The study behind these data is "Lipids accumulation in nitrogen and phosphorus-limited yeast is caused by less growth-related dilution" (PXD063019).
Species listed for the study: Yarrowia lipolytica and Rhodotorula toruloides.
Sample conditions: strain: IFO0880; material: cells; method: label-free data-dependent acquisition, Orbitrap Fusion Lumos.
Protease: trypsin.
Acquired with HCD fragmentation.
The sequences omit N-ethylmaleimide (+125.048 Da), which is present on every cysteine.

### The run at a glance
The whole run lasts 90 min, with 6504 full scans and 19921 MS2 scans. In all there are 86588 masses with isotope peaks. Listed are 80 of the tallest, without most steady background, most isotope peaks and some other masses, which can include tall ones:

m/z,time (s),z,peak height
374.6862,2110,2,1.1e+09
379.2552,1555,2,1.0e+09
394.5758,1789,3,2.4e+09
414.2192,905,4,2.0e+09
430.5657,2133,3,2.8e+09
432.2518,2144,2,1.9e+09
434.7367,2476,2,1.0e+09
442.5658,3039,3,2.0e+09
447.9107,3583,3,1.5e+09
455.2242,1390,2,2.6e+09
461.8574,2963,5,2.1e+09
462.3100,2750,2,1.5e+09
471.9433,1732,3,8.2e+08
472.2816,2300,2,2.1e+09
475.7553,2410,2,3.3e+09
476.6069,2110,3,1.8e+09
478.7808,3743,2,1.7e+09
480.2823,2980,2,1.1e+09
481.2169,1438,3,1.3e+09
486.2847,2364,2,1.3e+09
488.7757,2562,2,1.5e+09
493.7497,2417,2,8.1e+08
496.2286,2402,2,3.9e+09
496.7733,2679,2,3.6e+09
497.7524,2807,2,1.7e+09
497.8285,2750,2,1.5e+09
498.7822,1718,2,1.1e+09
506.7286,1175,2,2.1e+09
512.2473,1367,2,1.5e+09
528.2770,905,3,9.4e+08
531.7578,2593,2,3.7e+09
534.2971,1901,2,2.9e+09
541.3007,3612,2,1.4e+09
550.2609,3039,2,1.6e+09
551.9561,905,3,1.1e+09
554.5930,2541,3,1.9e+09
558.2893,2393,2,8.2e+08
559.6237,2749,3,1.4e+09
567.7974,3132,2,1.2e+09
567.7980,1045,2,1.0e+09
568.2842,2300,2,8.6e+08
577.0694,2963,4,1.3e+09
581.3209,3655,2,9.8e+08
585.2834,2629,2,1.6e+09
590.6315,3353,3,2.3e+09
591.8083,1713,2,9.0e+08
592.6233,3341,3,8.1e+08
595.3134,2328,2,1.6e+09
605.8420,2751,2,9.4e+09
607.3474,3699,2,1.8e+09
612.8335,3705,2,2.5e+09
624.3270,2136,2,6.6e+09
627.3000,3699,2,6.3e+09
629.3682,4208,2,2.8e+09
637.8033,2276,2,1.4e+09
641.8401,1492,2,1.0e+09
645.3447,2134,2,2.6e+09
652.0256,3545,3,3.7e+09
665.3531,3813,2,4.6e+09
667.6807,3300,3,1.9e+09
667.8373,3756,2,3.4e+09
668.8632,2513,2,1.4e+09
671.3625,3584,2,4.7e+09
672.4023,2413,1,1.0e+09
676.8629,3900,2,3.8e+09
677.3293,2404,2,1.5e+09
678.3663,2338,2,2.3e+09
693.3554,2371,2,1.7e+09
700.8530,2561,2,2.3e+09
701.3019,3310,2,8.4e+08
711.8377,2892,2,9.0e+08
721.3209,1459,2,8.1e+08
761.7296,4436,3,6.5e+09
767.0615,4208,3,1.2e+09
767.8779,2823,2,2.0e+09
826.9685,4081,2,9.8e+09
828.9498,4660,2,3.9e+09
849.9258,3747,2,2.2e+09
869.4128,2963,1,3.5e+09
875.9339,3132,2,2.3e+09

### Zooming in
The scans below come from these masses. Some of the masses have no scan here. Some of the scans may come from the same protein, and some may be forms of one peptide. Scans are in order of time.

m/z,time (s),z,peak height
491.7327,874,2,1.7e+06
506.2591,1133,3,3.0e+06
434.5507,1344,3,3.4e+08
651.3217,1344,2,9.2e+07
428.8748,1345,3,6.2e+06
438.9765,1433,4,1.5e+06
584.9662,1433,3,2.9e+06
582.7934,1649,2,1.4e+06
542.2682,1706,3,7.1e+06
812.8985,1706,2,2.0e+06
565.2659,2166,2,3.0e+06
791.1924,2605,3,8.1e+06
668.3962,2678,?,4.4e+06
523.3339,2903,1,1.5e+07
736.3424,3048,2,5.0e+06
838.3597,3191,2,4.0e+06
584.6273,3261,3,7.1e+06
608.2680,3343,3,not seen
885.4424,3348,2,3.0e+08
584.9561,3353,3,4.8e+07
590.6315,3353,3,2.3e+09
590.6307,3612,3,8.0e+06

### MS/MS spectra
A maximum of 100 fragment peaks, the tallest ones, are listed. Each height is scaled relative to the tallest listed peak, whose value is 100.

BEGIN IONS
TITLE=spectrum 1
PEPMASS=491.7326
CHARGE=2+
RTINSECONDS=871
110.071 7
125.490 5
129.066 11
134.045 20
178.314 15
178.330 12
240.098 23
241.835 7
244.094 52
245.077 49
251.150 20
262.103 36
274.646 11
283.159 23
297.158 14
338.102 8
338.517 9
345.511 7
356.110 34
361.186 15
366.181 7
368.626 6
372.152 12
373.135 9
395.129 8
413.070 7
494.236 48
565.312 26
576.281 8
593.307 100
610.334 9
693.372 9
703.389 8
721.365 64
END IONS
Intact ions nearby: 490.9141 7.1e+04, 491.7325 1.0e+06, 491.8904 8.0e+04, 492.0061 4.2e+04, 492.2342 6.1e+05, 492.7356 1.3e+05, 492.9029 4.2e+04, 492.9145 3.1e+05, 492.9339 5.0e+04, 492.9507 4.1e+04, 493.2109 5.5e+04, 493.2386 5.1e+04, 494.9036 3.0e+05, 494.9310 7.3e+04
Peak annotations: [(134.045, "y1"), (262.103, "y2"), (251.150, "b2"), (366.181, "b3"), (494.236, "b4"), (593.307, "b5"), (297.158, "b5(2+)"), (721.365, "b6"), (361.186, "b6(2+)"), (244.094, "y2-18"), (245.077, "y2-17"), (372.152, "y3-18"), (373.135, "y3-17"), (576.281, "b5-17"), (565.312, "a5"), (693.372, "a6"), (110.071, "imm. H")]
Interpretation: LHDQVQQD (prob. 99%)
Source protein: Superoxide dismutase (AAT19DRAFT_15909, A0A2T0A5F0)

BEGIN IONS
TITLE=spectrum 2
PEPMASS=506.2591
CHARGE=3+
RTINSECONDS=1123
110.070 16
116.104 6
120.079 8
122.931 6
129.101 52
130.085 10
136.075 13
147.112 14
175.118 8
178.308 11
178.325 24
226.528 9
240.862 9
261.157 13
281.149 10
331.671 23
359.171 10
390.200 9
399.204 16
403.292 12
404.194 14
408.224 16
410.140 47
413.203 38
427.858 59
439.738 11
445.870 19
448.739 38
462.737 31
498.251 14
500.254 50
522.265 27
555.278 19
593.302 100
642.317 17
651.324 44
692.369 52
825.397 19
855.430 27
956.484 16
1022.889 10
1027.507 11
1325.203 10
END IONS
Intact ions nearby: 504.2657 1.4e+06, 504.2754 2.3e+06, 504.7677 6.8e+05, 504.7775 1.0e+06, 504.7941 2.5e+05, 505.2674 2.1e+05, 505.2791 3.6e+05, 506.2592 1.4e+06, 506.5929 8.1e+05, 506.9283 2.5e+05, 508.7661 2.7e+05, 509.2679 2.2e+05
Peak annotations: [(147.112, "y1"), (261.157, "y2"), (408.224, "y3"), (522.265, "y4"), (593.302, "y5"), (692.369, "y6"), (855.430, "y7"), (956.484, "y8"), (1027.507, "y9"), (651.324, "y11(2+)"), (281.149, "b5(2+)"), (331.671, "b6(2+)"), (825.397, "b7"), (413.203, "b7(2+)"), (462.737, "b8(2+)"), (498.251, "b9(2+)"), (555.278, "b10(2+)"), (129.101, "y1-18"), (130.085, "y1-17"), (642.317, "y11-18(2+)"), (404.194, "b7-18(2+)"), (500.254, "prec-18(3+)"), (110.070, "imm. H"), (120.079, "imm. F"), (136.075, "imm. Y")]
Interpretation: SKHHATYVANFNK (prob. 99%)
Source protein: Superoxide dismutase (AAT19DRAFT_15909, A0A2T0A5F0)

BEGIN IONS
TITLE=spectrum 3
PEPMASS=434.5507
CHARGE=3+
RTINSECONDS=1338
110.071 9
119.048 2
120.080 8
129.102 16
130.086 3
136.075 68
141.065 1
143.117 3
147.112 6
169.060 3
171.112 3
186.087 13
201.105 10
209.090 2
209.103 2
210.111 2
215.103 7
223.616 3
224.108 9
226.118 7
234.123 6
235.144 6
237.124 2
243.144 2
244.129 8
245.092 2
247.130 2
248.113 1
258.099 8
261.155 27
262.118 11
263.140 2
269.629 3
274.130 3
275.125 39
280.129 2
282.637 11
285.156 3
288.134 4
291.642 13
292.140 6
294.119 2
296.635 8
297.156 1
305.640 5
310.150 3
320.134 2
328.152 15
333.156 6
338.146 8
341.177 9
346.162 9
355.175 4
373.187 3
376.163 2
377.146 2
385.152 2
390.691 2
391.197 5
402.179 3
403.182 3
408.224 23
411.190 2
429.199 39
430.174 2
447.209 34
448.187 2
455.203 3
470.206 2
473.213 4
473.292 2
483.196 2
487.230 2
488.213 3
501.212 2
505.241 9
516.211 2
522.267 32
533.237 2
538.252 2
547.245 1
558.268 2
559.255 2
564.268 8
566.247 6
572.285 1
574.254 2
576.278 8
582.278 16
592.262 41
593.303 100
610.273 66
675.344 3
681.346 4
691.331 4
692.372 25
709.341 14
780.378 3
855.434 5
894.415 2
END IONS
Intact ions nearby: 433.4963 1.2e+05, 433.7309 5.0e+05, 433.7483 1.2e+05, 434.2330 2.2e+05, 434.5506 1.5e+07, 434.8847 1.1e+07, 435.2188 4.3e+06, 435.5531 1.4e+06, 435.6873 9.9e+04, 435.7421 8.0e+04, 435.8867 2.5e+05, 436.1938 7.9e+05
Against scan 2, this peptide measures about 215.13 Da lighter. The peaks in common include scan 2's y1, y2, y3, y4, y5, y6 and y7. Shifted by that mass, divided by the ion's charge: that scan's b6(2+) to 224.108 (b4(2+) here), b7 to 610.273 (b5 here), b7(2+) to 305.640 (b5(2+) here), b8(2+) to 355.175 (b6(2+) here), b9(2+) to 390.691 (b7(2+) here).
Peak annotations: [(147.112, "y1"), (261.155, "y2"), (408.224, "y3"), (522.267, "y4"), (593.303, "y5"), (297.156, "y5(2+)"), (692.372, "y6"), (855.434, "y7"), (275.125, "b2"), (346.162, "b3"), (447.209, "b4"), (224.108, "b4(2+)"), (610.273, "b5"), (305.640, "b5(2+)"), (709.341, "b6"), (355.175, "b6(2+)"), (780.378, "b7"), (390.691, "b7(2+)"), (894.415, "b8"), (129.102, "y1-18"), (130.086, "y1-17"), (243.144, "y2-18"), (244.129, "y2-17"), (391.197, "y3-17"), (505.241, "y4-17"), (576.278, "y5-17"), (675.344, "y6-17"), (328.152, "b3-18"), (429.199, "b4-18"), (215.103, "b4-18(2+)"), (592.262, "b5-18"), (296.635, "b5-18(2+)"), (691.331, "b6-18"), (247.130, "a2"), (582.278, "a5"), (681.346, "a6"), (143.117, "internal VA-28"), (171.112, "internal VA"), (186.087, "internal AN"), (209.103, "internal HA"), (234.123, "internal NF-28"), (235.144, "internal YV-28"), (262.118, "internal NF"), (263.140, "internal YV"), (285.156, "internal VAN"), (292.140, "internal HAT-18"), (310.150, "internal HAT"), (333.156, "internal ANF"), (376.163, "internal NFN"), (473.213, "internal HATY"), (110.071, "imm. H"), (120.080, "imm. F"), (136.075, "imm. Y")]
Interpretation: HHATYVANFNK (prob. 99%)
Source protein: Superoxide dismutase (AAT19DRAFT_15909, A0A2T0A5F0)

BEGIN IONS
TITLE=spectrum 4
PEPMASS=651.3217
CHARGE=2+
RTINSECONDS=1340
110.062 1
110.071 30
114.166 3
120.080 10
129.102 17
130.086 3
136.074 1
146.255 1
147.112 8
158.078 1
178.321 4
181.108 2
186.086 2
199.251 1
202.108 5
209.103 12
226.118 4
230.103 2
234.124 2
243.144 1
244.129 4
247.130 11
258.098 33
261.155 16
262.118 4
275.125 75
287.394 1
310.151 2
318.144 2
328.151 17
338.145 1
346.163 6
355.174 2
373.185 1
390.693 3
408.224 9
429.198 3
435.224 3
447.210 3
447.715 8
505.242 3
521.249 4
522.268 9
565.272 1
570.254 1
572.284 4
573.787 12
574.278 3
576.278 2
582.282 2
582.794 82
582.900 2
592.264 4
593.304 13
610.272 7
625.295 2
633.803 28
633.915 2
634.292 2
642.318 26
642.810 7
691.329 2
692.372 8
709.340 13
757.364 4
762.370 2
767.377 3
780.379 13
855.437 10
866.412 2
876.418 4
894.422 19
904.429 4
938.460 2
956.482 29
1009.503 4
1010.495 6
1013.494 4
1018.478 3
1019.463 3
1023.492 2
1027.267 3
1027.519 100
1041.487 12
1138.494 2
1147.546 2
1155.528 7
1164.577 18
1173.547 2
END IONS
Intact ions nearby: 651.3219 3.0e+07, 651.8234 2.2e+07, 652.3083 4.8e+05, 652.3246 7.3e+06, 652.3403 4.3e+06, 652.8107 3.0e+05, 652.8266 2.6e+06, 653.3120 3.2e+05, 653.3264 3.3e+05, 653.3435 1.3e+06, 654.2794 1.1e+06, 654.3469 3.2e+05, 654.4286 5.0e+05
Same neutral mass as scan 3, in a different charge state and at about the same time. The peaks in common include scan 3's b8, y1, y2, y3, y4, y5, y6 and y7.
Peak annotations: [(147.112, "y1"), (261.155, "y2"), (408.224, "y3"), (522.268, "y4"), (593.304, "y5"), (692.372, "y6"), (855.437, "y7"), (956.482, "y8"), (1027.519, "y9"), (1164.577, "y10"), (582.794, "y10(2+)"), (275.125, "b2"), (346.163, "b3"), (447.210, "b4"), (610.272, "b5"), (709.340, "b6"), (355.174, "b6(2+)"), (780.379, "b7"), (390.693, "b7(2+)"), (894.422, "b8"), (447.715, "b8(2+)"), (1041.487, "b9"), (521.249, "b9(2+)"), (1155.528, "b10"), (129.102, "y1-18"), (130.086, "y1-17"), (243.144, "y2-18"), (244.129, "y2-17"), (505.242, "y4-17"), (576.278, "y5-17"), (1009.503, "y9-18"), (1010.495, "y9-17"), (1147.546, "y10-17"), (573.787, "y10-18(2+)"), (574.278, "y10-17(2+)"), (328.151, "b3-18"), (429.198, "b4-18"), (592.264, "b5-18"), (691.329, "b6-18"), (762.370, "b7-18"), (876.418, "b8-18"), (247.130, "a2"), (582.282, "a5"), (1013.494, "a9"), (642.318, "prec-18(2+)"), (642.810, "prec-17(2+)"), (181.108, "internal HA-28"), (186.086, "internal AN"), (209.103, "internal HA"), (234.124, "internal NF-28"), (262.118, "internal NF"), (310.151, "internal HAT"), (435.224, "internal ATYV"), (110.071, "imm. H"), (120.080, "imm. F"), (136.074, "imm. Y")]
Interpretation: HHATYVANFNK (prob. 99%)
Source protein: Superoxide dismutase (AAT19DRAFT_15909, A0A2T0A5F0)

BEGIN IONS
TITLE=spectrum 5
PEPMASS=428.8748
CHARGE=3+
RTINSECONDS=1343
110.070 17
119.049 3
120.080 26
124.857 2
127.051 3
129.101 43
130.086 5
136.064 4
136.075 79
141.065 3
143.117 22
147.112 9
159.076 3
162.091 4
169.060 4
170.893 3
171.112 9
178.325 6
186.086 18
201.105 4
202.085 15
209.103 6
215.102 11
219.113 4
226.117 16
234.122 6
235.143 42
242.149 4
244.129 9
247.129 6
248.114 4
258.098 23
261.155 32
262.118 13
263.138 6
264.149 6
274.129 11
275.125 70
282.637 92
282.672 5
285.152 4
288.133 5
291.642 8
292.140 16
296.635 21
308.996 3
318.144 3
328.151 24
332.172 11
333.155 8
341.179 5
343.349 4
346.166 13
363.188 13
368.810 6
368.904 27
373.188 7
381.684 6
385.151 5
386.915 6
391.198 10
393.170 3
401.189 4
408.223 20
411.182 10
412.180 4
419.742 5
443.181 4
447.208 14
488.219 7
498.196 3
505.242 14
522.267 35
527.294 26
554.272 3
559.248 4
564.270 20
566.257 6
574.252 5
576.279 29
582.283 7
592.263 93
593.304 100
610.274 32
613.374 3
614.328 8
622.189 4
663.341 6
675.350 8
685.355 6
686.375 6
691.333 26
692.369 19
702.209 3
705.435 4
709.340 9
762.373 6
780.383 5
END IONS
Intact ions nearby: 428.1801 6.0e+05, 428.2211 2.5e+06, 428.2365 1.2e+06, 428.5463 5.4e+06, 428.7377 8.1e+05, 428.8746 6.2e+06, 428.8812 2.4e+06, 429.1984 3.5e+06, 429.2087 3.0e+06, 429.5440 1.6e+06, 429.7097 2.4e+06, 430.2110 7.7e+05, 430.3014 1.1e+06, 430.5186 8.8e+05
Compared with scan 4, this peptide measures about 17.03 Da lighter. The peaks in common include that scan's b3, b4, b5, b6, b7, y1, y2 and y3. Shifted by that mass: scan 4's y4 to 505.242, y5 to 576.279, y6 to 675.350.
Peak annotations: [(147.112, "y1"), (261.155, "y2"), (408.223, "y3"), (505.242, "y4"), (576.279, "y5"), (675.350, "y6"), (275.125, "b2"), (346.166, "b3"), (447.208, "b4"), (610.274, "b5"), (709.340, "b6"), (780.383, "b7"), (129.101, "y1-18"), (130.086, "y1-17"), (244.129, "y2-17"), (391.198, "y3-17"), (488.219, "y4-17"), (559.248, "y5-17"), (328.151, "b3-18"), (215.102, "b4-18(2+)"), (592.263, "b5-18"), (296.635, "b5-18(2+)"), (691.333, "b6-18"), (762.373, "b7-18"), (381.684, "b7-18(2+)"), (247.129, "a2"), (141.065, "internal AN(-nh3)-28"), (143.117, "internal VA-28"), (169.060, "internal AN(-nh3)"), (171.112, "internal VA"), (209.103, "internal HA"), (234.122, "internal FN-28"), (235.143, "internal YV-28"), (262.118, "internal FN"), (263.138, "internal YV"), (110.070, "imm. H"), (120.080, "imm. F"), (136.075, "imm. Y")]
Interpretation: HHATYVAN(-nh3)FNK (prob. 70%)
Source protein: Superoxide dismutase (AAT19DRAFT_15909, A0A2T0A5F0), if the peptide is right

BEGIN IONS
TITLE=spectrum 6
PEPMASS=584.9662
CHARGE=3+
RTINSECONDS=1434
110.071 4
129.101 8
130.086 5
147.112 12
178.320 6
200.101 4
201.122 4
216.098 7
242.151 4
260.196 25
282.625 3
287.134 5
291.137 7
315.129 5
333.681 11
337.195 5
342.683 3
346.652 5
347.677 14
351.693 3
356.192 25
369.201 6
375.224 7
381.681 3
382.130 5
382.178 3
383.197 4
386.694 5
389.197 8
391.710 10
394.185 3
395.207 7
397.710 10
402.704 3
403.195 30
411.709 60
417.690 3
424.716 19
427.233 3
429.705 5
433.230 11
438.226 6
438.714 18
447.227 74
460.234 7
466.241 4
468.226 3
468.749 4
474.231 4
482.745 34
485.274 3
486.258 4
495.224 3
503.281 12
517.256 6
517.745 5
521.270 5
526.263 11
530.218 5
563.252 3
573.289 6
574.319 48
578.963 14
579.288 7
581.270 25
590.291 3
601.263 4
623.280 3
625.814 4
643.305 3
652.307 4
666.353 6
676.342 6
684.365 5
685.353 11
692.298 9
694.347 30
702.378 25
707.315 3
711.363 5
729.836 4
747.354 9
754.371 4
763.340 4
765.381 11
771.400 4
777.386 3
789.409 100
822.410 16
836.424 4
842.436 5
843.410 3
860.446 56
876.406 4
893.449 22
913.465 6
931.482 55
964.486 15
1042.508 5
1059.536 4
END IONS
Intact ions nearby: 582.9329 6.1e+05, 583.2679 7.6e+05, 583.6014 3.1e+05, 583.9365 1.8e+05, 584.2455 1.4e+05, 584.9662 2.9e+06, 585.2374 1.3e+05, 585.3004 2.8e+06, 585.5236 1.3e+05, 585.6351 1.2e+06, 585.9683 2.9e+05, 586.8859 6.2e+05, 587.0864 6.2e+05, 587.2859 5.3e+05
Peak annotations: [(147.112, "y1"), (260.196, "y2"), (375.224, "y3"), (503.281, "y4"), (574.319, "y5"), (702.378, "y6"), (351.693, "y6(2+)"), (789.409, "y7"), (395.207, "y7(2+)"), (860.446, "y8"), (931.482, "y9"), (1059.536, "y10"), (777.386, "y14(2+)"), (337.195, "b3"), (466.241, "b4"), (581.270, "b5"), (291.137, "b5(2+)"), (694.347, "b6"), (347.677, "b6(2+)"), (822.410, "b7"), (411.709, "b7(2+)"), (893.449, "b8"), (447.227, "b8(2+)"), (964.486, "b9"), (482.745, "b9(2+)"), (526.263, "b10(2+)"), (590.291, "b11(2+)"), (625.814, "b12(2+)"), (747.354, "b14(2+)"), (129.101, "y1-18"), (130.086, "y1-17"), (485.274, "y4-18"), (486.258, "y4-17"), (684.365, "y6-18"), (685.353, "y6-17"), (342.683, "y6-18(2+)"), (771.400, "y7-18"), (386.694, "y7-17(2+)"), (842.436, "y8-18"), (843.410, "y8-17"), (913.465, "y9-18"), (1042.508, "y10-17"), (521.270, "y10-18(2+)"), (563.252, "b5-18"), (282.625, "b5-17(2+)"), (676.342, "b6-18"), (402.704, "b7-18(2+)"), (403.195, "b7-17(2+)"), (438.226, "b8-18(2+)"), (438.714, "b8-17(2+)"), (474.231, "b9-17(2+)"), (517.256, "b10-18(2+)"), (517.745, "b10-17(2+)"), (666.353, "a6"), (578.963, "prec-18(3+)"), (579.288, "prec-17(3+)"), (200.101, "internal QA"), (216.098, "internal SQ"), (242.151, "internal IQ"), (287.134, "internal ASQ"), (315.129, "internal AQD"), (110.071, "imm. H")]
Interpretation: KAHEDIQAASQAQDIK (prob. 99%)
Source protein: Superoxide dismutase (AAT19DRAFT_15909, A0A2T0A5F0)

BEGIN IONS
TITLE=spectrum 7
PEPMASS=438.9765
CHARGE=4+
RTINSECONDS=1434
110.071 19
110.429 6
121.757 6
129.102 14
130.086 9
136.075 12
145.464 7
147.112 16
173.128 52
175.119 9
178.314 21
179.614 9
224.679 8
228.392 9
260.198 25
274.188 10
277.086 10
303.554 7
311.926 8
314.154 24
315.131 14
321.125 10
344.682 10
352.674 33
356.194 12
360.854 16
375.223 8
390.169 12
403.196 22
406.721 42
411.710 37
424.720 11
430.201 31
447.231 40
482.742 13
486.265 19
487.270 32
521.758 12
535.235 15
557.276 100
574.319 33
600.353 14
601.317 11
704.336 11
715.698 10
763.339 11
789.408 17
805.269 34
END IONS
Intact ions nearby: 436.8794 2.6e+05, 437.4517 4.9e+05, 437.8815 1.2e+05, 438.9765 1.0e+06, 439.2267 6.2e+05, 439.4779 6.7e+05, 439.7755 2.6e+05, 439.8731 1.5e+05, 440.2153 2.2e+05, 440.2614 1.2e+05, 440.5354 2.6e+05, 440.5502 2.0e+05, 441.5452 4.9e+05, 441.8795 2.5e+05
The same neutral mass as scan 6, in a different charge state and at about the same time. Shared peaks include that scan's b7(2+), b8(2+), b9(2+), y1, y2, y3, y5 and y7.
Peak annotations: [(147.112, "y1"), (260.198, "y2"), (375.223, "y3"), (574.319, "y5"), (789.408, "y7"), (411.710, "b7(2+)"), (447.231, "b8(2+)"), (482.742, "b9(2+)"), (129.102, "y1-18"), (130.086, "y1-17"), (521.758, "y10-17(2+)"), (403.196, "b7-17(2+)"), (315.131, "internal AQD"), (110.071, "imm. H")]
Interpretation: KAHEDIQAASQAQDIK (prob. 90%)
Source protein: Superoxide dismutase (AAT19DRAFT_15909, A0A2T0A5F0)

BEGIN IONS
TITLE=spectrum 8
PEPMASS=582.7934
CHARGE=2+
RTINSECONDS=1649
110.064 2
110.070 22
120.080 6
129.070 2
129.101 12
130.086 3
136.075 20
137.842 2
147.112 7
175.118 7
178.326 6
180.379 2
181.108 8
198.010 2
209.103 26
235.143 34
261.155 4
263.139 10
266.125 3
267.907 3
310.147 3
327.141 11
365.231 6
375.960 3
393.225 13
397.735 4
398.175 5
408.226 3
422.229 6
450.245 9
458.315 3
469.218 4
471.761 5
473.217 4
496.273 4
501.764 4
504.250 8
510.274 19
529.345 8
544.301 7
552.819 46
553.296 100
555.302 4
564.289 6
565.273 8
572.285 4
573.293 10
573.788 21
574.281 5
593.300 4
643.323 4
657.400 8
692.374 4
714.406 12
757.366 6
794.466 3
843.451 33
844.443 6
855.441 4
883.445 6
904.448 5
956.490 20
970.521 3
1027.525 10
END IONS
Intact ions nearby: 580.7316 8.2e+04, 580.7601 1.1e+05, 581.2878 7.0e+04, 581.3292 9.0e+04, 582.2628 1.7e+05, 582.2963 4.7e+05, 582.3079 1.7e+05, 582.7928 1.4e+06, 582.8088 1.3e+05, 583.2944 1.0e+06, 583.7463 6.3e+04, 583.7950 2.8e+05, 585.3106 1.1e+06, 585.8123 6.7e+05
Compared with scan 4, the neutral mass is about 137.06 Da lighter. Recurring here: scan 4's y1, y2, y3, y5, y6, y7, y8 and y9. Shifted by that mass: scan 4's b3 to 209.103 (b2 here), b4 to 310.147 (b3 here), b5 to 473.217 (b4 here), b6 to 572.285 (b5 here), b7 to 643.323 (b6 here).
Peak annotations: [(147.112, "y1"), (261.155, "y2"), (408.226, "y3"), (593.300, "y5"), (692.374, "y6"), (855.441, "y7"), (956.490, "y8"), (1027.525, "y9"), (209.103, "b2"), (310.147, "b3"), (473.217, "b4"), (572.285, "b5"), (643.323, "b6"), (757.366, "b7"), (904.448, "b8"), (129.101, "y1-18"), (130.086, "y1-17"), (181.108, "a2"), (573.788, "prec-18(2+)"), (574.281, "prec-17(2+)"), (110.070, "imm. H"), (120.080, "imm. F"), (136.075, "imm. Y")]
Interpretation: HATYVANFNK (prob. 99%)
Source protein: Superoxide dismutase (AAT19DRAFT_15909, A0A2T0A5F0)

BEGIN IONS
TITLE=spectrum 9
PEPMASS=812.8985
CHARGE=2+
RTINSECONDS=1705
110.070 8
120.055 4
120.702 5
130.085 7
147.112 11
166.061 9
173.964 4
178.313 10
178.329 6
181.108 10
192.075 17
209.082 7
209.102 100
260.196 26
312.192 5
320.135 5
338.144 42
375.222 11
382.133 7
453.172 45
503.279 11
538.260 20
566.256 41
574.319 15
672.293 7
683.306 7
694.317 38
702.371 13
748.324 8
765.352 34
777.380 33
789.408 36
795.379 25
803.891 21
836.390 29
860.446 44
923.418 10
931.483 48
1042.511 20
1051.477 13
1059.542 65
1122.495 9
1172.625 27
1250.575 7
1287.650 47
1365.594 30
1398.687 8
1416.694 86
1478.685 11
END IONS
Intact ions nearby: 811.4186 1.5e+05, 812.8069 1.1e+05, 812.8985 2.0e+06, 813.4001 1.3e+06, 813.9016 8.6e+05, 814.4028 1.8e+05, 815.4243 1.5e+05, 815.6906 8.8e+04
Against scan 6, the neutral mass is about 128.09 Da lighter. Recurring here: scan 6's y4, y5, y6, y7, y8, y9, y10 and y14(2+). Moved by the same mass: that scan's b3 to 209.102 (b2 here), b4 to 338.144 (b3 here), b5 to 453.172 (b4 here), b6 to 566.256 (b5 here), b7 to 694.317 (b6 here).
Peak annotations: [(147.112, "y1"), (260.196, "y2"), (375.222, "y3"), (503.279, "y4"), (574.319, "y5"), (702.371, "y6"), (789.408, "y7"), (860.446, "y8"), (931.483, "y9"), (1059.542, "y10"), (1172.625, "y11"), (1287.650, "y12"), (1416.694, "y13"), (777.380, "y14(2+)"), (209.102, "b2"), (338.144, "b3"), (453.172, "b4"), (566.256, "b5"), (694.317, "b6"), (765.352, "b7"), (836.390, "b8"), (923.418, "b9"), (1051.477, "b10"), (1250.575, "b12"), (1365.594, "b13"), (683.306, "b13(2+)"), (1478.685, "b14"), (130.085, "y1-17"), (1042.511, "y10-17"), (1398.687, "y13-18"), (320.135, "b3-18"), (748.324, "b7-17"), (181.108, "a2"), (538.260, "a5"), (803.891, "prec-18(2+)"), (382.133, "internal HED"), (110.070, "imm. H")]
Interpretation: AHEDIQAASQAQDIK (prob. 99%)
Source protein: Superoxide dismutase (AAT19DRAFT_15909, A0A2T0A5F0)

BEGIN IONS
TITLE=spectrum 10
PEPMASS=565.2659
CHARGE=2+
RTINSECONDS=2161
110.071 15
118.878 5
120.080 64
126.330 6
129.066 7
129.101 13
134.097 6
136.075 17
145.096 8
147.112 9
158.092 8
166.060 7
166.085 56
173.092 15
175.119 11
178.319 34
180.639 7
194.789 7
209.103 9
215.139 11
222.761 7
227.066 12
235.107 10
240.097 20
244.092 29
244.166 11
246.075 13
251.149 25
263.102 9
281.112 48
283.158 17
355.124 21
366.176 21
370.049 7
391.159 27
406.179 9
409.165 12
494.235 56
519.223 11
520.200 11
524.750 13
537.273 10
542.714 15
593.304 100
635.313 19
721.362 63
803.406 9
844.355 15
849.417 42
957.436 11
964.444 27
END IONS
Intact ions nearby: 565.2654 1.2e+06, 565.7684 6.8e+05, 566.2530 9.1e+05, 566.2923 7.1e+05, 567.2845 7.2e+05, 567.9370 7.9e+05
Relative to scan 1, the neutral mass is about 147.07 Da heavier. Recurring here: that scan's b2, b3, b4, b5 and b6. Shifted by that mass: scan 1's y1 to 281.112 (y2 here), y2 to 409.165 (y3 here).
Peak annotations: [(166.085, "y1"), (281.112, "y2"), (409.165, "y3"), (251.149, "b2"), (366.176, "b3"), (494.235, "b4"), (593.304, "b5"), (721.362, "b6"), (849.417, "b7"), (964.444, "b8"), (263.102, "y2-18"), (391.159, "y3-18"), (519.223, "y4-18"), (520.200, "y4-17"), (244.092, "internal DQ"), (110.071, "imm. H"), (120.080, "imm. F")]
Interpretation: LHDQVQQDF (prob. 99%)
Source protein: Superoxide dismutase (AAT19DRAFT_15909, A0A2T0A5F0)

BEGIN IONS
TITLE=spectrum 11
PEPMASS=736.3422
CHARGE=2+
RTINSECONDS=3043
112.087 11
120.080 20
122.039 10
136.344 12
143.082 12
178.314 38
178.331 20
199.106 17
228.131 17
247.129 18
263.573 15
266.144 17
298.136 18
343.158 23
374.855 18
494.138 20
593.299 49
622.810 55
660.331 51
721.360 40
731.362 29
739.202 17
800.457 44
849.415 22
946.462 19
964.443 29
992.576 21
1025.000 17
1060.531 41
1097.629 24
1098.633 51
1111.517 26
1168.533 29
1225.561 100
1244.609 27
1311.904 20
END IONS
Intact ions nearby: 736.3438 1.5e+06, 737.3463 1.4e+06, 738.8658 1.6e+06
Relative to scan 10, this peptide measures about 342.15 Da heavier. The peaks in common include scan 10's b5, b6, b7 and b8.
Peak annotations: [(247.129, "y2"), (593.299, "b5"), (721.360, "b6"), (849.415, "b7"), (964.443, "b8"), (1111.517, "b9"), (1168.533, "b10"), (1225.561, "b11"), (343.158, "y4-18"), (228.131, "internal GGL"), (120.080, "imm. F")]
Interpretation: LHDQVQQDFGGLD (prob. 99%)
Source protein: Superoxide dismutase (AAT19DRAFT_15909, A0A2T0A5F0)

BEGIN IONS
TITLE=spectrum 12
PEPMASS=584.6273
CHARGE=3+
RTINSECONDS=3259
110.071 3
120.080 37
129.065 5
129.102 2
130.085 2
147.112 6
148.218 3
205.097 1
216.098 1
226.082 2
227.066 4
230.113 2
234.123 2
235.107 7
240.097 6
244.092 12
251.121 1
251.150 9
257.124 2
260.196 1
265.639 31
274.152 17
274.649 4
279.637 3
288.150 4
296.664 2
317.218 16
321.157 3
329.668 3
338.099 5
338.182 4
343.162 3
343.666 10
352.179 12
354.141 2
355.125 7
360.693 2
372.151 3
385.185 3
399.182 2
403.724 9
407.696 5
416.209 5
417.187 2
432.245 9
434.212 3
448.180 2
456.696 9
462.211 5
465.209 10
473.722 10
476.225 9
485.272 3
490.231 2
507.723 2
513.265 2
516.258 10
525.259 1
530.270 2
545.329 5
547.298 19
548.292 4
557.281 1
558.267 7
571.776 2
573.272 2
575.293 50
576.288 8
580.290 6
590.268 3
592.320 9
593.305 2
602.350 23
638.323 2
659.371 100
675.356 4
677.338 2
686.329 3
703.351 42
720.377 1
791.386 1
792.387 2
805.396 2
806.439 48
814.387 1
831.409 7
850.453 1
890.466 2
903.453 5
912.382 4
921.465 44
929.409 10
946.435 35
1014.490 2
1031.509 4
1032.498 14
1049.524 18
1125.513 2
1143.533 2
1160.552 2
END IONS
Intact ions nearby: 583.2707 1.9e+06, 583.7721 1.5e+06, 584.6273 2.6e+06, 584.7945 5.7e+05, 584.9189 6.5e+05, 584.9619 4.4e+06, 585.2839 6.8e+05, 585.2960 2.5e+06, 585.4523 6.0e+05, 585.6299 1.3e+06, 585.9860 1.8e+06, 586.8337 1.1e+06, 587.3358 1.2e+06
Peak annotations: [(147.112, "y1"), (260.196, "y2"), (317.218, "y3"), (432.245, "y4"), (545.329, "y5"), (602.350, "y6"), (659.371, "y7"), (806.439, "y8"), (403.724, "y8(2+)"), (921.465, "y9"), (1049.524, "y10"), (251.150, "b2"), (476.225, "b4"), (575.293, "b5"), (288.150, "b5(2+)"), (703.351, "b6"), (352.179, "b6(2+)"), (831.409, "b7"), (416.209, "b7(2+)"), (946.435, "b8"), (473.722, "b8(2+)"), (129.102, "y1-18"), (130.085, "y1-17"), (903.453, "y9-18"), (1031.509, "y10-18"), (1032.498, "y10-17"), (516.258, "y10-18(2+)"), (1160.552, "y11-17"), (580.290, "y11-18(2+)"), (557.281, "b5-18"), (558.267, "b5-17"), (279.637, "b5-17(2+)"), (686.329, "b6-17"), (343.666, "b6-17(2+)"), (814.387, "b7-17"), (407.696, "b7-17(2+)"), (929.409, "b8-17"), (465.209, "b8-17(2+)"), (547.298, "a5"), (675.356, "a6"), (205.097, "internal FG"), (216.098, "internal QD-28"), (226.082, "internal D(-h2o)Q"), (244.092, "internal QD"), (257.124, "internal QQ"), (343.162, "internal GGLD"), (372.151, "internal QQD"), (448.180, "internal QDFG"), (462.211, "internal HD(-h2o)QV"), (110.071, "imm. H"), (120.080, "imm. F")]
Interpretation: LHD(-h2o)QVQQDFGGLDGLK (prob. 85%)
Source protein: Superoxide dismutase (AAT19DRAFT_15909, A0A2T0A5F0)

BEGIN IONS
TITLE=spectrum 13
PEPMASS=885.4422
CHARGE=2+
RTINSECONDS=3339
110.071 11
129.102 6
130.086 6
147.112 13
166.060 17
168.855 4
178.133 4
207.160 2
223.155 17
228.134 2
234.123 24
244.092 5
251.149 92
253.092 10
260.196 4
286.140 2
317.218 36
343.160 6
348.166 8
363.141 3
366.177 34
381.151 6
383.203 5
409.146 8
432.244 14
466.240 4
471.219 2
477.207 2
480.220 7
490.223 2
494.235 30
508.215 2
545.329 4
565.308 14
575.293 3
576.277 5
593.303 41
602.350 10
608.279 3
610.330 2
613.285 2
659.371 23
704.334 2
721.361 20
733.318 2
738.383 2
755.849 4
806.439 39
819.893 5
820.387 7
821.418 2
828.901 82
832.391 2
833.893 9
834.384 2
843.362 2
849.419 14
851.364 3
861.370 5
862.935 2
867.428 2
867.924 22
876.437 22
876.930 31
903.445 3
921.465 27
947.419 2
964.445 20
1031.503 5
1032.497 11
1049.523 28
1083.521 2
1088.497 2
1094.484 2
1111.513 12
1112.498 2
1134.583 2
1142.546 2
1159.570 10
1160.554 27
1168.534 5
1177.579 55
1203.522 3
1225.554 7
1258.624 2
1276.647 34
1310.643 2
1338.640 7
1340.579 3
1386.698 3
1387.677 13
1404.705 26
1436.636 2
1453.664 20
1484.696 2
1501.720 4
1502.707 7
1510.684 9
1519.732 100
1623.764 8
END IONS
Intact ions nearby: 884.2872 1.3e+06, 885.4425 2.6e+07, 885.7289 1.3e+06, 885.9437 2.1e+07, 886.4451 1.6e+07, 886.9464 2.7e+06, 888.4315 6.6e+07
Relative to scan 12, this peptide measures about 18.01 Da heavier. The peaks in common include that scan's y3, y4, y5, y6, y7, y8, y9 and y10. Moved by the same mass: scan 12's b4 to 494.235, b5 to 593.303, b6 to 721.361, b7 to 849.419, b8 to 964.445.
Peak annotations: [(147.112, "y1"), (260.196, "y2"), (317.218, "y3"), (432.244, "y4"), (545.329, "y5"), (602.350, "y6"), (659.371, "y7"), (806.439, "y8"), (921.465, "y9"), (1049.523, "y10"), (1177.579, "y11"), (1276.647, "y12"), (1404.705, "y13"), (1519.732, "y14"), (828.901, "y15(2+)"), (251.149, "b2"), (366.177, "b3"), (494.235, "b4"), (593.303, "b5"), (721.361, "b6"), (849.419, "b7"), (964.445, "b8"), (1111.513, "b9"), (1168.534, "b10"), (1225.554, "b11"), (613.285, "b11(2+)"), (1338.640, "b12"), (1453.664, "b13"), (1510.684, "b14"), (755.849, "b14(2+)"), (1623.764, "b15"), (129.102, "y1-18"), (130.086, "y1-17"), (1032.497, "y10-17"), (1159.570, "y11-18"), (1160.554, "y11-17"), (1386.698, "y13-18"), (1387.677, "y13-17"), (1501.720, "y14-18"), (1502.707, "y14-17"), (819.893, "y15-18(2+)"), (820.387, "y15-17(2+)"), (348.166, "b3-18"), (477.207, "b4-17"), (575.293, "b5-18"), (576.277, "b5-17"), (704.334, "b6-17"), (832.391, "b7-17"), (947.419, "b8-17"), (1094.484, "b9-17"), (1436.636, "b13-17"), (223.155, "a2"), (466.240, "a4"), (565.308, "a5"), (1083.521, "a9"), (1310.643, "a12"), (876.437, "prec-18(2+)"), (876.930, "prec-17(2+)"), (228.134, "internal QV"), (244.092, "internal DQ"), (253.092, "internal HD"), (286.140, "internal GLD"), (343.160, "internal DQV"), (381.151, "internal HDQ"), (471.219, "internal DQVQ"), (480.220, "internal HDQV"), (110.071, "imm. H")]
Interpretation: LHDQVQQDFGGLDGLK (prob. 99%)
Source protein: Superoxide dismutase (AAT19DRAFT_15909, A0A2T0A5F0)

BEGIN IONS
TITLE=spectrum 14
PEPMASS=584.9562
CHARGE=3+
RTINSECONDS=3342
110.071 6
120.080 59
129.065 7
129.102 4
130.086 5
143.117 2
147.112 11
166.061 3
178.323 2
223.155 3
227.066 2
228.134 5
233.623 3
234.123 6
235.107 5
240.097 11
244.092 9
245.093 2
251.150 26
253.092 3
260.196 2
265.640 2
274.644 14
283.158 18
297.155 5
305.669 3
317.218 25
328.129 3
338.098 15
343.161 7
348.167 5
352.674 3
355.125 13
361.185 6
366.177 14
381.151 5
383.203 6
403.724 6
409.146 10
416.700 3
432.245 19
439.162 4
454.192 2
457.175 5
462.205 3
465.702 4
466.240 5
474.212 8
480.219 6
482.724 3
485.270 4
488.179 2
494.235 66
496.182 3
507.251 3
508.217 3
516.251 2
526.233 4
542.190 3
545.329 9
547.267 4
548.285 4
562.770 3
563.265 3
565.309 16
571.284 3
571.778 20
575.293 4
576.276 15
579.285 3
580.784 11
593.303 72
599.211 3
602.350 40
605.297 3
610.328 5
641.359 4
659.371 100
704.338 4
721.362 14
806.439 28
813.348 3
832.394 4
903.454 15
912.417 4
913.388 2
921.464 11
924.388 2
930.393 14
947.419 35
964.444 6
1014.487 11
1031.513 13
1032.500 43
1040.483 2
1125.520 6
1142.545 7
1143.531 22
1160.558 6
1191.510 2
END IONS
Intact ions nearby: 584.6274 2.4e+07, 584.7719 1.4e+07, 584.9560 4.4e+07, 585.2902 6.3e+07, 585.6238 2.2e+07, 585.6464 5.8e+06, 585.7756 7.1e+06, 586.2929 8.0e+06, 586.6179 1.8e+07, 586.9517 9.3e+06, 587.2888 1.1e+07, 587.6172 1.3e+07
Compared with scan 13, this peptide measures about 17.02 Da lighter. Shared peaks include scan 13's y2, y3, y4, y5, y6, y7, y8 and y9. Shifted by that mass: scan 13's b7 to 832.394, b8 to 947.419, y10 to 1032.500, y11 to 1160.558.
Peak annotations: [(147.112, "y1"), (260.196, "y2"), (317.218, "y3"), (432.245, "y4"), (545.329, "y5"), (602.350, "y6"), (659.371, "y7"), (806.439, "y8"), (403.724, "y8(2+)"), (921.464, "y9"), (1032.500, "y10"), (1160.558, "y11"), (580.784, "y11(2+)"), (251.150, "b2"), (366.177, "b3"), (494.235, "b4"), (593.303, "b5"), (297.155, "b5(2+)"), (721.362, "b6"), (361.185, "b6(2+)"), (832.394, "b7"), (416.700, "b7(2+)"), (947.419, "b8"), (474.212, "b8(2+)"), (129.102, "y1-18"), (130.086, "y1-17"), (641.359, "y7-18"), (903.454, "y9-18"), (1014.487, "y10-18"), (1142.545, "y11-18"), (1143.531, "y11-17"), (571.778, "y11-18(2+)"), (348.167, "b3-18"), (575.293, "b5-18"), (576.276, "b5-17"), (704.338, "b6-17"), (352.674, "b6-17(2+)"), (930.393, "b8-17"), (465.702, "b8-17(2+)"), (1191.510, "b11-17"), (223.155, "a2"), (466.240, "a4"), (565.309, "a5"), (579.285, "prec-17(3+)"), (227.066, "internal Q(-nh3)D"), (228.134, "internal QV"), (240.097, "internal QQ(-nh3)"), (244.092, "internal DQ"), (253.092, "internal HD"), (343.161, "internal DQV"), (355.125, "internal QQ(-nh3)D"), (381.151, "internal HDQ"), (454.192, "internal VQQ(-nh3)D"), (480.219, "internal HDQV"), (110.071, "imm. H"), (120.080, "imm. F")]
Interpretation: LHDQVQQ(-nh3)DFGGLDGLK (prob. 90%)
Source protein: Superoxide dismutase (AAT19DRAFT_15909, A0A2T0A5F0)

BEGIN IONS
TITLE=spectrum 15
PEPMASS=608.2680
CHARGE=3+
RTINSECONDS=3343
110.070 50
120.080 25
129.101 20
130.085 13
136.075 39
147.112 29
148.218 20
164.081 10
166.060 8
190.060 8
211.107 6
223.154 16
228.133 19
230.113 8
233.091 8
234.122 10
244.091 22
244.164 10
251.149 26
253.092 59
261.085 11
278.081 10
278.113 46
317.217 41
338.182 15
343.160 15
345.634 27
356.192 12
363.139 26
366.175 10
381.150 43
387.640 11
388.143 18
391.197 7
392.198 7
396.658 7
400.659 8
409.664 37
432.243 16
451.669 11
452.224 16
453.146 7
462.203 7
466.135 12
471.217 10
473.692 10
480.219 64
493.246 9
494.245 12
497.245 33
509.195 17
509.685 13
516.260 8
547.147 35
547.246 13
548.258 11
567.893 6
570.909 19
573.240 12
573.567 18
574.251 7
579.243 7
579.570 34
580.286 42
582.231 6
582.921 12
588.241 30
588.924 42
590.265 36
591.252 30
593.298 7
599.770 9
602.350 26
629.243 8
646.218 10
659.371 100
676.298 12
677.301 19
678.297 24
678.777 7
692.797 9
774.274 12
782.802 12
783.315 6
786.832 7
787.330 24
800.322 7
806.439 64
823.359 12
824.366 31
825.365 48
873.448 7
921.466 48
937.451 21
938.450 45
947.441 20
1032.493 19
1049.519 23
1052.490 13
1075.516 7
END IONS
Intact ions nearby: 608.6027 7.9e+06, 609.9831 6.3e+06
Against scan 13, this peptide measures about 52.91 Da heavier. Recurring here: that scan's y1, y3, y4, y6, y7, y8, y9 and y10. Shifted by that mass: scan 13's b4 to 547.147, b5 to 646.218, b6 to 774.274.
Peak annotations: [(147.112, "y1"), (317.217, "y3"), (432.243, "y4"), (602.350, "y6"), (659.371, "y7"), (806.439, "y8"), (921.466, "y9"), (1049.519, "y10"), (786.832, "y14(2+)"), (251.149, "b2"), (547.147, "b4"), (646.218, "b5"), (774.274, "b6"), (387.640, "b6(2+)"), (451.669, "b7(2+)"), (129.101, "y1-18"), (130.085, "y1-17"), (452.224, "y9-18(2+)"), (1032.493, "y10-17"), (516.260, "y10-18(2+)"), (580.286, "y11-18(2+)"), (223.154, "a2"), (228.133, "internal GGL"), (343.160, "internal GGLD"), (356.192, "internal QVQ"), (471.217, "internal VQQD"), (110.070, "imm. H"), (120.080, "imm. F")]
Interpretation: LHDQVQQDFGGLDGLK and an iron(III) ion in place of three protons (+52.911 Da), position not fixed by the fragments (prob. 90%)
Source protein: Superoxide dismutase (AAT19DRAFT_15909, A0A2T0A5F0)

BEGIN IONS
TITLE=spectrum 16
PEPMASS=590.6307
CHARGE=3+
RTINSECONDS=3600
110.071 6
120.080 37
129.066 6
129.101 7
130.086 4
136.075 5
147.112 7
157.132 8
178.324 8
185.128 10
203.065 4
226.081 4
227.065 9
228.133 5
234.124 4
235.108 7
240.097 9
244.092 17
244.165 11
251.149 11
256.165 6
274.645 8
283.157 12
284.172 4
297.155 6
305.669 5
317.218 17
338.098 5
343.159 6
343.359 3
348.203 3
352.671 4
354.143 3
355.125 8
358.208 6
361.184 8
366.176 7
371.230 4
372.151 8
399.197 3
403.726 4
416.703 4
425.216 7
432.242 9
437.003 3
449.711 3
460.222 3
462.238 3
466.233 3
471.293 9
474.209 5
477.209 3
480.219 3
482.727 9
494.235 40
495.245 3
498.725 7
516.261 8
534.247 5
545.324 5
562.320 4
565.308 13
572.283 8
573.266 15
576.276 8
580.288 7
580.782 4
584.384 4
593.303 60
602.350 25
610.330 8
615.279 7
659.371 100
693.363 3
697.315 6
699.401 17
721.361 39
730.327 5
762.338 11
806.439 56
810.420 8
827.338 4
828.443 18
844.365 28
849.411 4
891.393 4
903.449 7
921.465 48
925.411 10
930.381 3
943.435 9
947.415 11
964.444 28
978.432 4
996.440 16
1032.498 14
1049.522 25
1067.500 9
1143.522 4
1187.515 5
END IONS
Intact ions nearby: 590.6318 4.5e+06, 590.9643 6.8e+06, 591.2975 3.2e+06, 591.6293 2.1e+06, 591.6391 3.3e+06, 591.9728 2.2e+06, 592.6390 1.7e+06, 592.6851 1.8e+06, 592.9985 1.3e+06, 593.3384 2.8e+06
The same neutral mass as scan 13, in a different charge state, but 4 min later. Recurring here: scan 13's y3, y4, y5, y6, y7, y8, y9 and y10.
Peak annotations: [(147.112, "y1"), (317.218, "y3"), (432.242, "y4"), (545.324, "y5"), (602.350, "y6"), (659.371, "y7"), (806.439, "y8"), (403.726, "y8(2+)"), (921.465, "y9"), (1049.522, "y10"), (251.149, "b2"), (366.176, "b3"), (494.235, "b4"), (593.303, "b5"), (297.155, "b5(2+)"), (721.361, "b6"), (361.184, "b6(2+)"), (849.411, "b7"), (425.216, "b7(2+)"), (964.444, "b8"), (482.727, "b8(2+)"), (129.101, "y1-18"), (130.086, "y1-17"), (903.449, "y9-18"), (1032.498, "y10-17"), (516.261, "y10-18(2+)"), (580.288, "y11-18(2+)"), (580.782, "y11-17(2+)"), (477.209, "b4-17"), (576.276, "b5-17"), (352.671, "b6-17(2+)"), (416.703, "b7-17(2+)"), (947.415, "b8-17"), (474.209, "b8-17(2+)"), (565.308, "a5"), (693.363, "a6"), (228.133, "internal QV"), (244.092, "internal DQ"), (343.159, "internal DQV"), (372.151, "internal QQD"), (480.219, "internal HDQV"), (110.071, "imm. H"), (120.080, "imm. F")]
Interpretation: LHDQVQQDFGGLDGLK (prob. 99%)
Source protein: Superoxide dismutase (AAT19DRAFT_15909, A0A2T0A5F0)

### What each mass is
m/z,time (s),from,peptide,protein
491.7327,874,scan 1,LHDQVQQD,Superoxide dismutase (A0A2T0A5F0)
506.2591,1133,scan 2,SKHHATYVANFNK,Superoxide dismutase (A0A2T0A5F0)
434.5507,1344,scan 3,HHATYVANFNK,Superoxide dismutase (A0A2T0A5F0)
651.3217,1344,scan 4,HHATYVANFNK,Superoxide dismutase (A0A2T0A5F0)
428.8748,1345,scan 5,HHATYVAN(-nh3)FNK (uncertain),"Superoxide dismutase (A0A2T0A5F0), if the peptide is right"
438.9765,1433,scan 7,KAHEDIQAASQAQDIK,Superoxide dismutase (A0A2T0A5F0)
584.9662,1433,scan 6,KAHEDIQAASQAQDIK,Superoxide dismutase (A0A2T0A5F0)
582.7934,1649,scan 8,HATYVANFNK,Superoxide dismutase (A0A2T0A5F0)
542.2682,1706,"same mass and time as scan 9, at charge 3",AHEDIQAASQAQDIK,Superoxide dismutase (A0A2T0A5F0)
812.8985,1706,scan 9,AHEDIQAASQAQDIK,Superoxide dismutase (A0A2T0A5F0)
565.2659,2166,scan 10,LHDQVQQDF,Superoxide dismutase (A0A2T0A5F0)
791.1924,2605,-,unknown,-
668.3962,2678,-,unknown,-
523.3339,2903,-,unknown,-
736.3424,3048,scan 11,LHDQVQQDFGGLD,Superoxide dismutase (A0A2T0A5F0)
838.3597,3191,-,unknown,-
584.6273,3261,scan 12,LHD(-h2o)QVQQDFGGLDGLK,Superoxide dismutase (A0A2T0A5F0)
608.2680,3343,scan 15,"LHDQVQQDFGGLDGLK plus an iron(III) ion in place of three protons (+52.911 Da), site not determined",Superoxide dismutase (A0A2T0A5F0)
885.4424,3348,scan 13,LHDQVQQDFGGLDGLK,Superoxide dismutase (A0A2T0A5F0)
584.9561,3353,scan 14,LHDQVQQ(-nh3)DFGGLDGLK,Superoxide dismutase (A0A2T0A5F0)
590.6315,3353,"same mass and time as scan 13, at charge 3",LHDQVQQDFGGLDGLK,Superoxide dismutase (A0A2T0A5F0)
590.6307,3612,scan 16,LHDQVQQDFGGLDGLK,Superoxide dismutase (A0A2T0A5F0)

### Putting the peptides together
- Scans 1, 2, 3, 4, 6, 7, 8, 9, 10, 11, 12, 13, 14, 15 and 16: 9 peptides of Superoxide dismutase (AAT19DRAFT_15909, A0A2T0A5F0). These scans cover residues 43-70 and 112-127 of its 212 residues. Scan 5 may belong here too.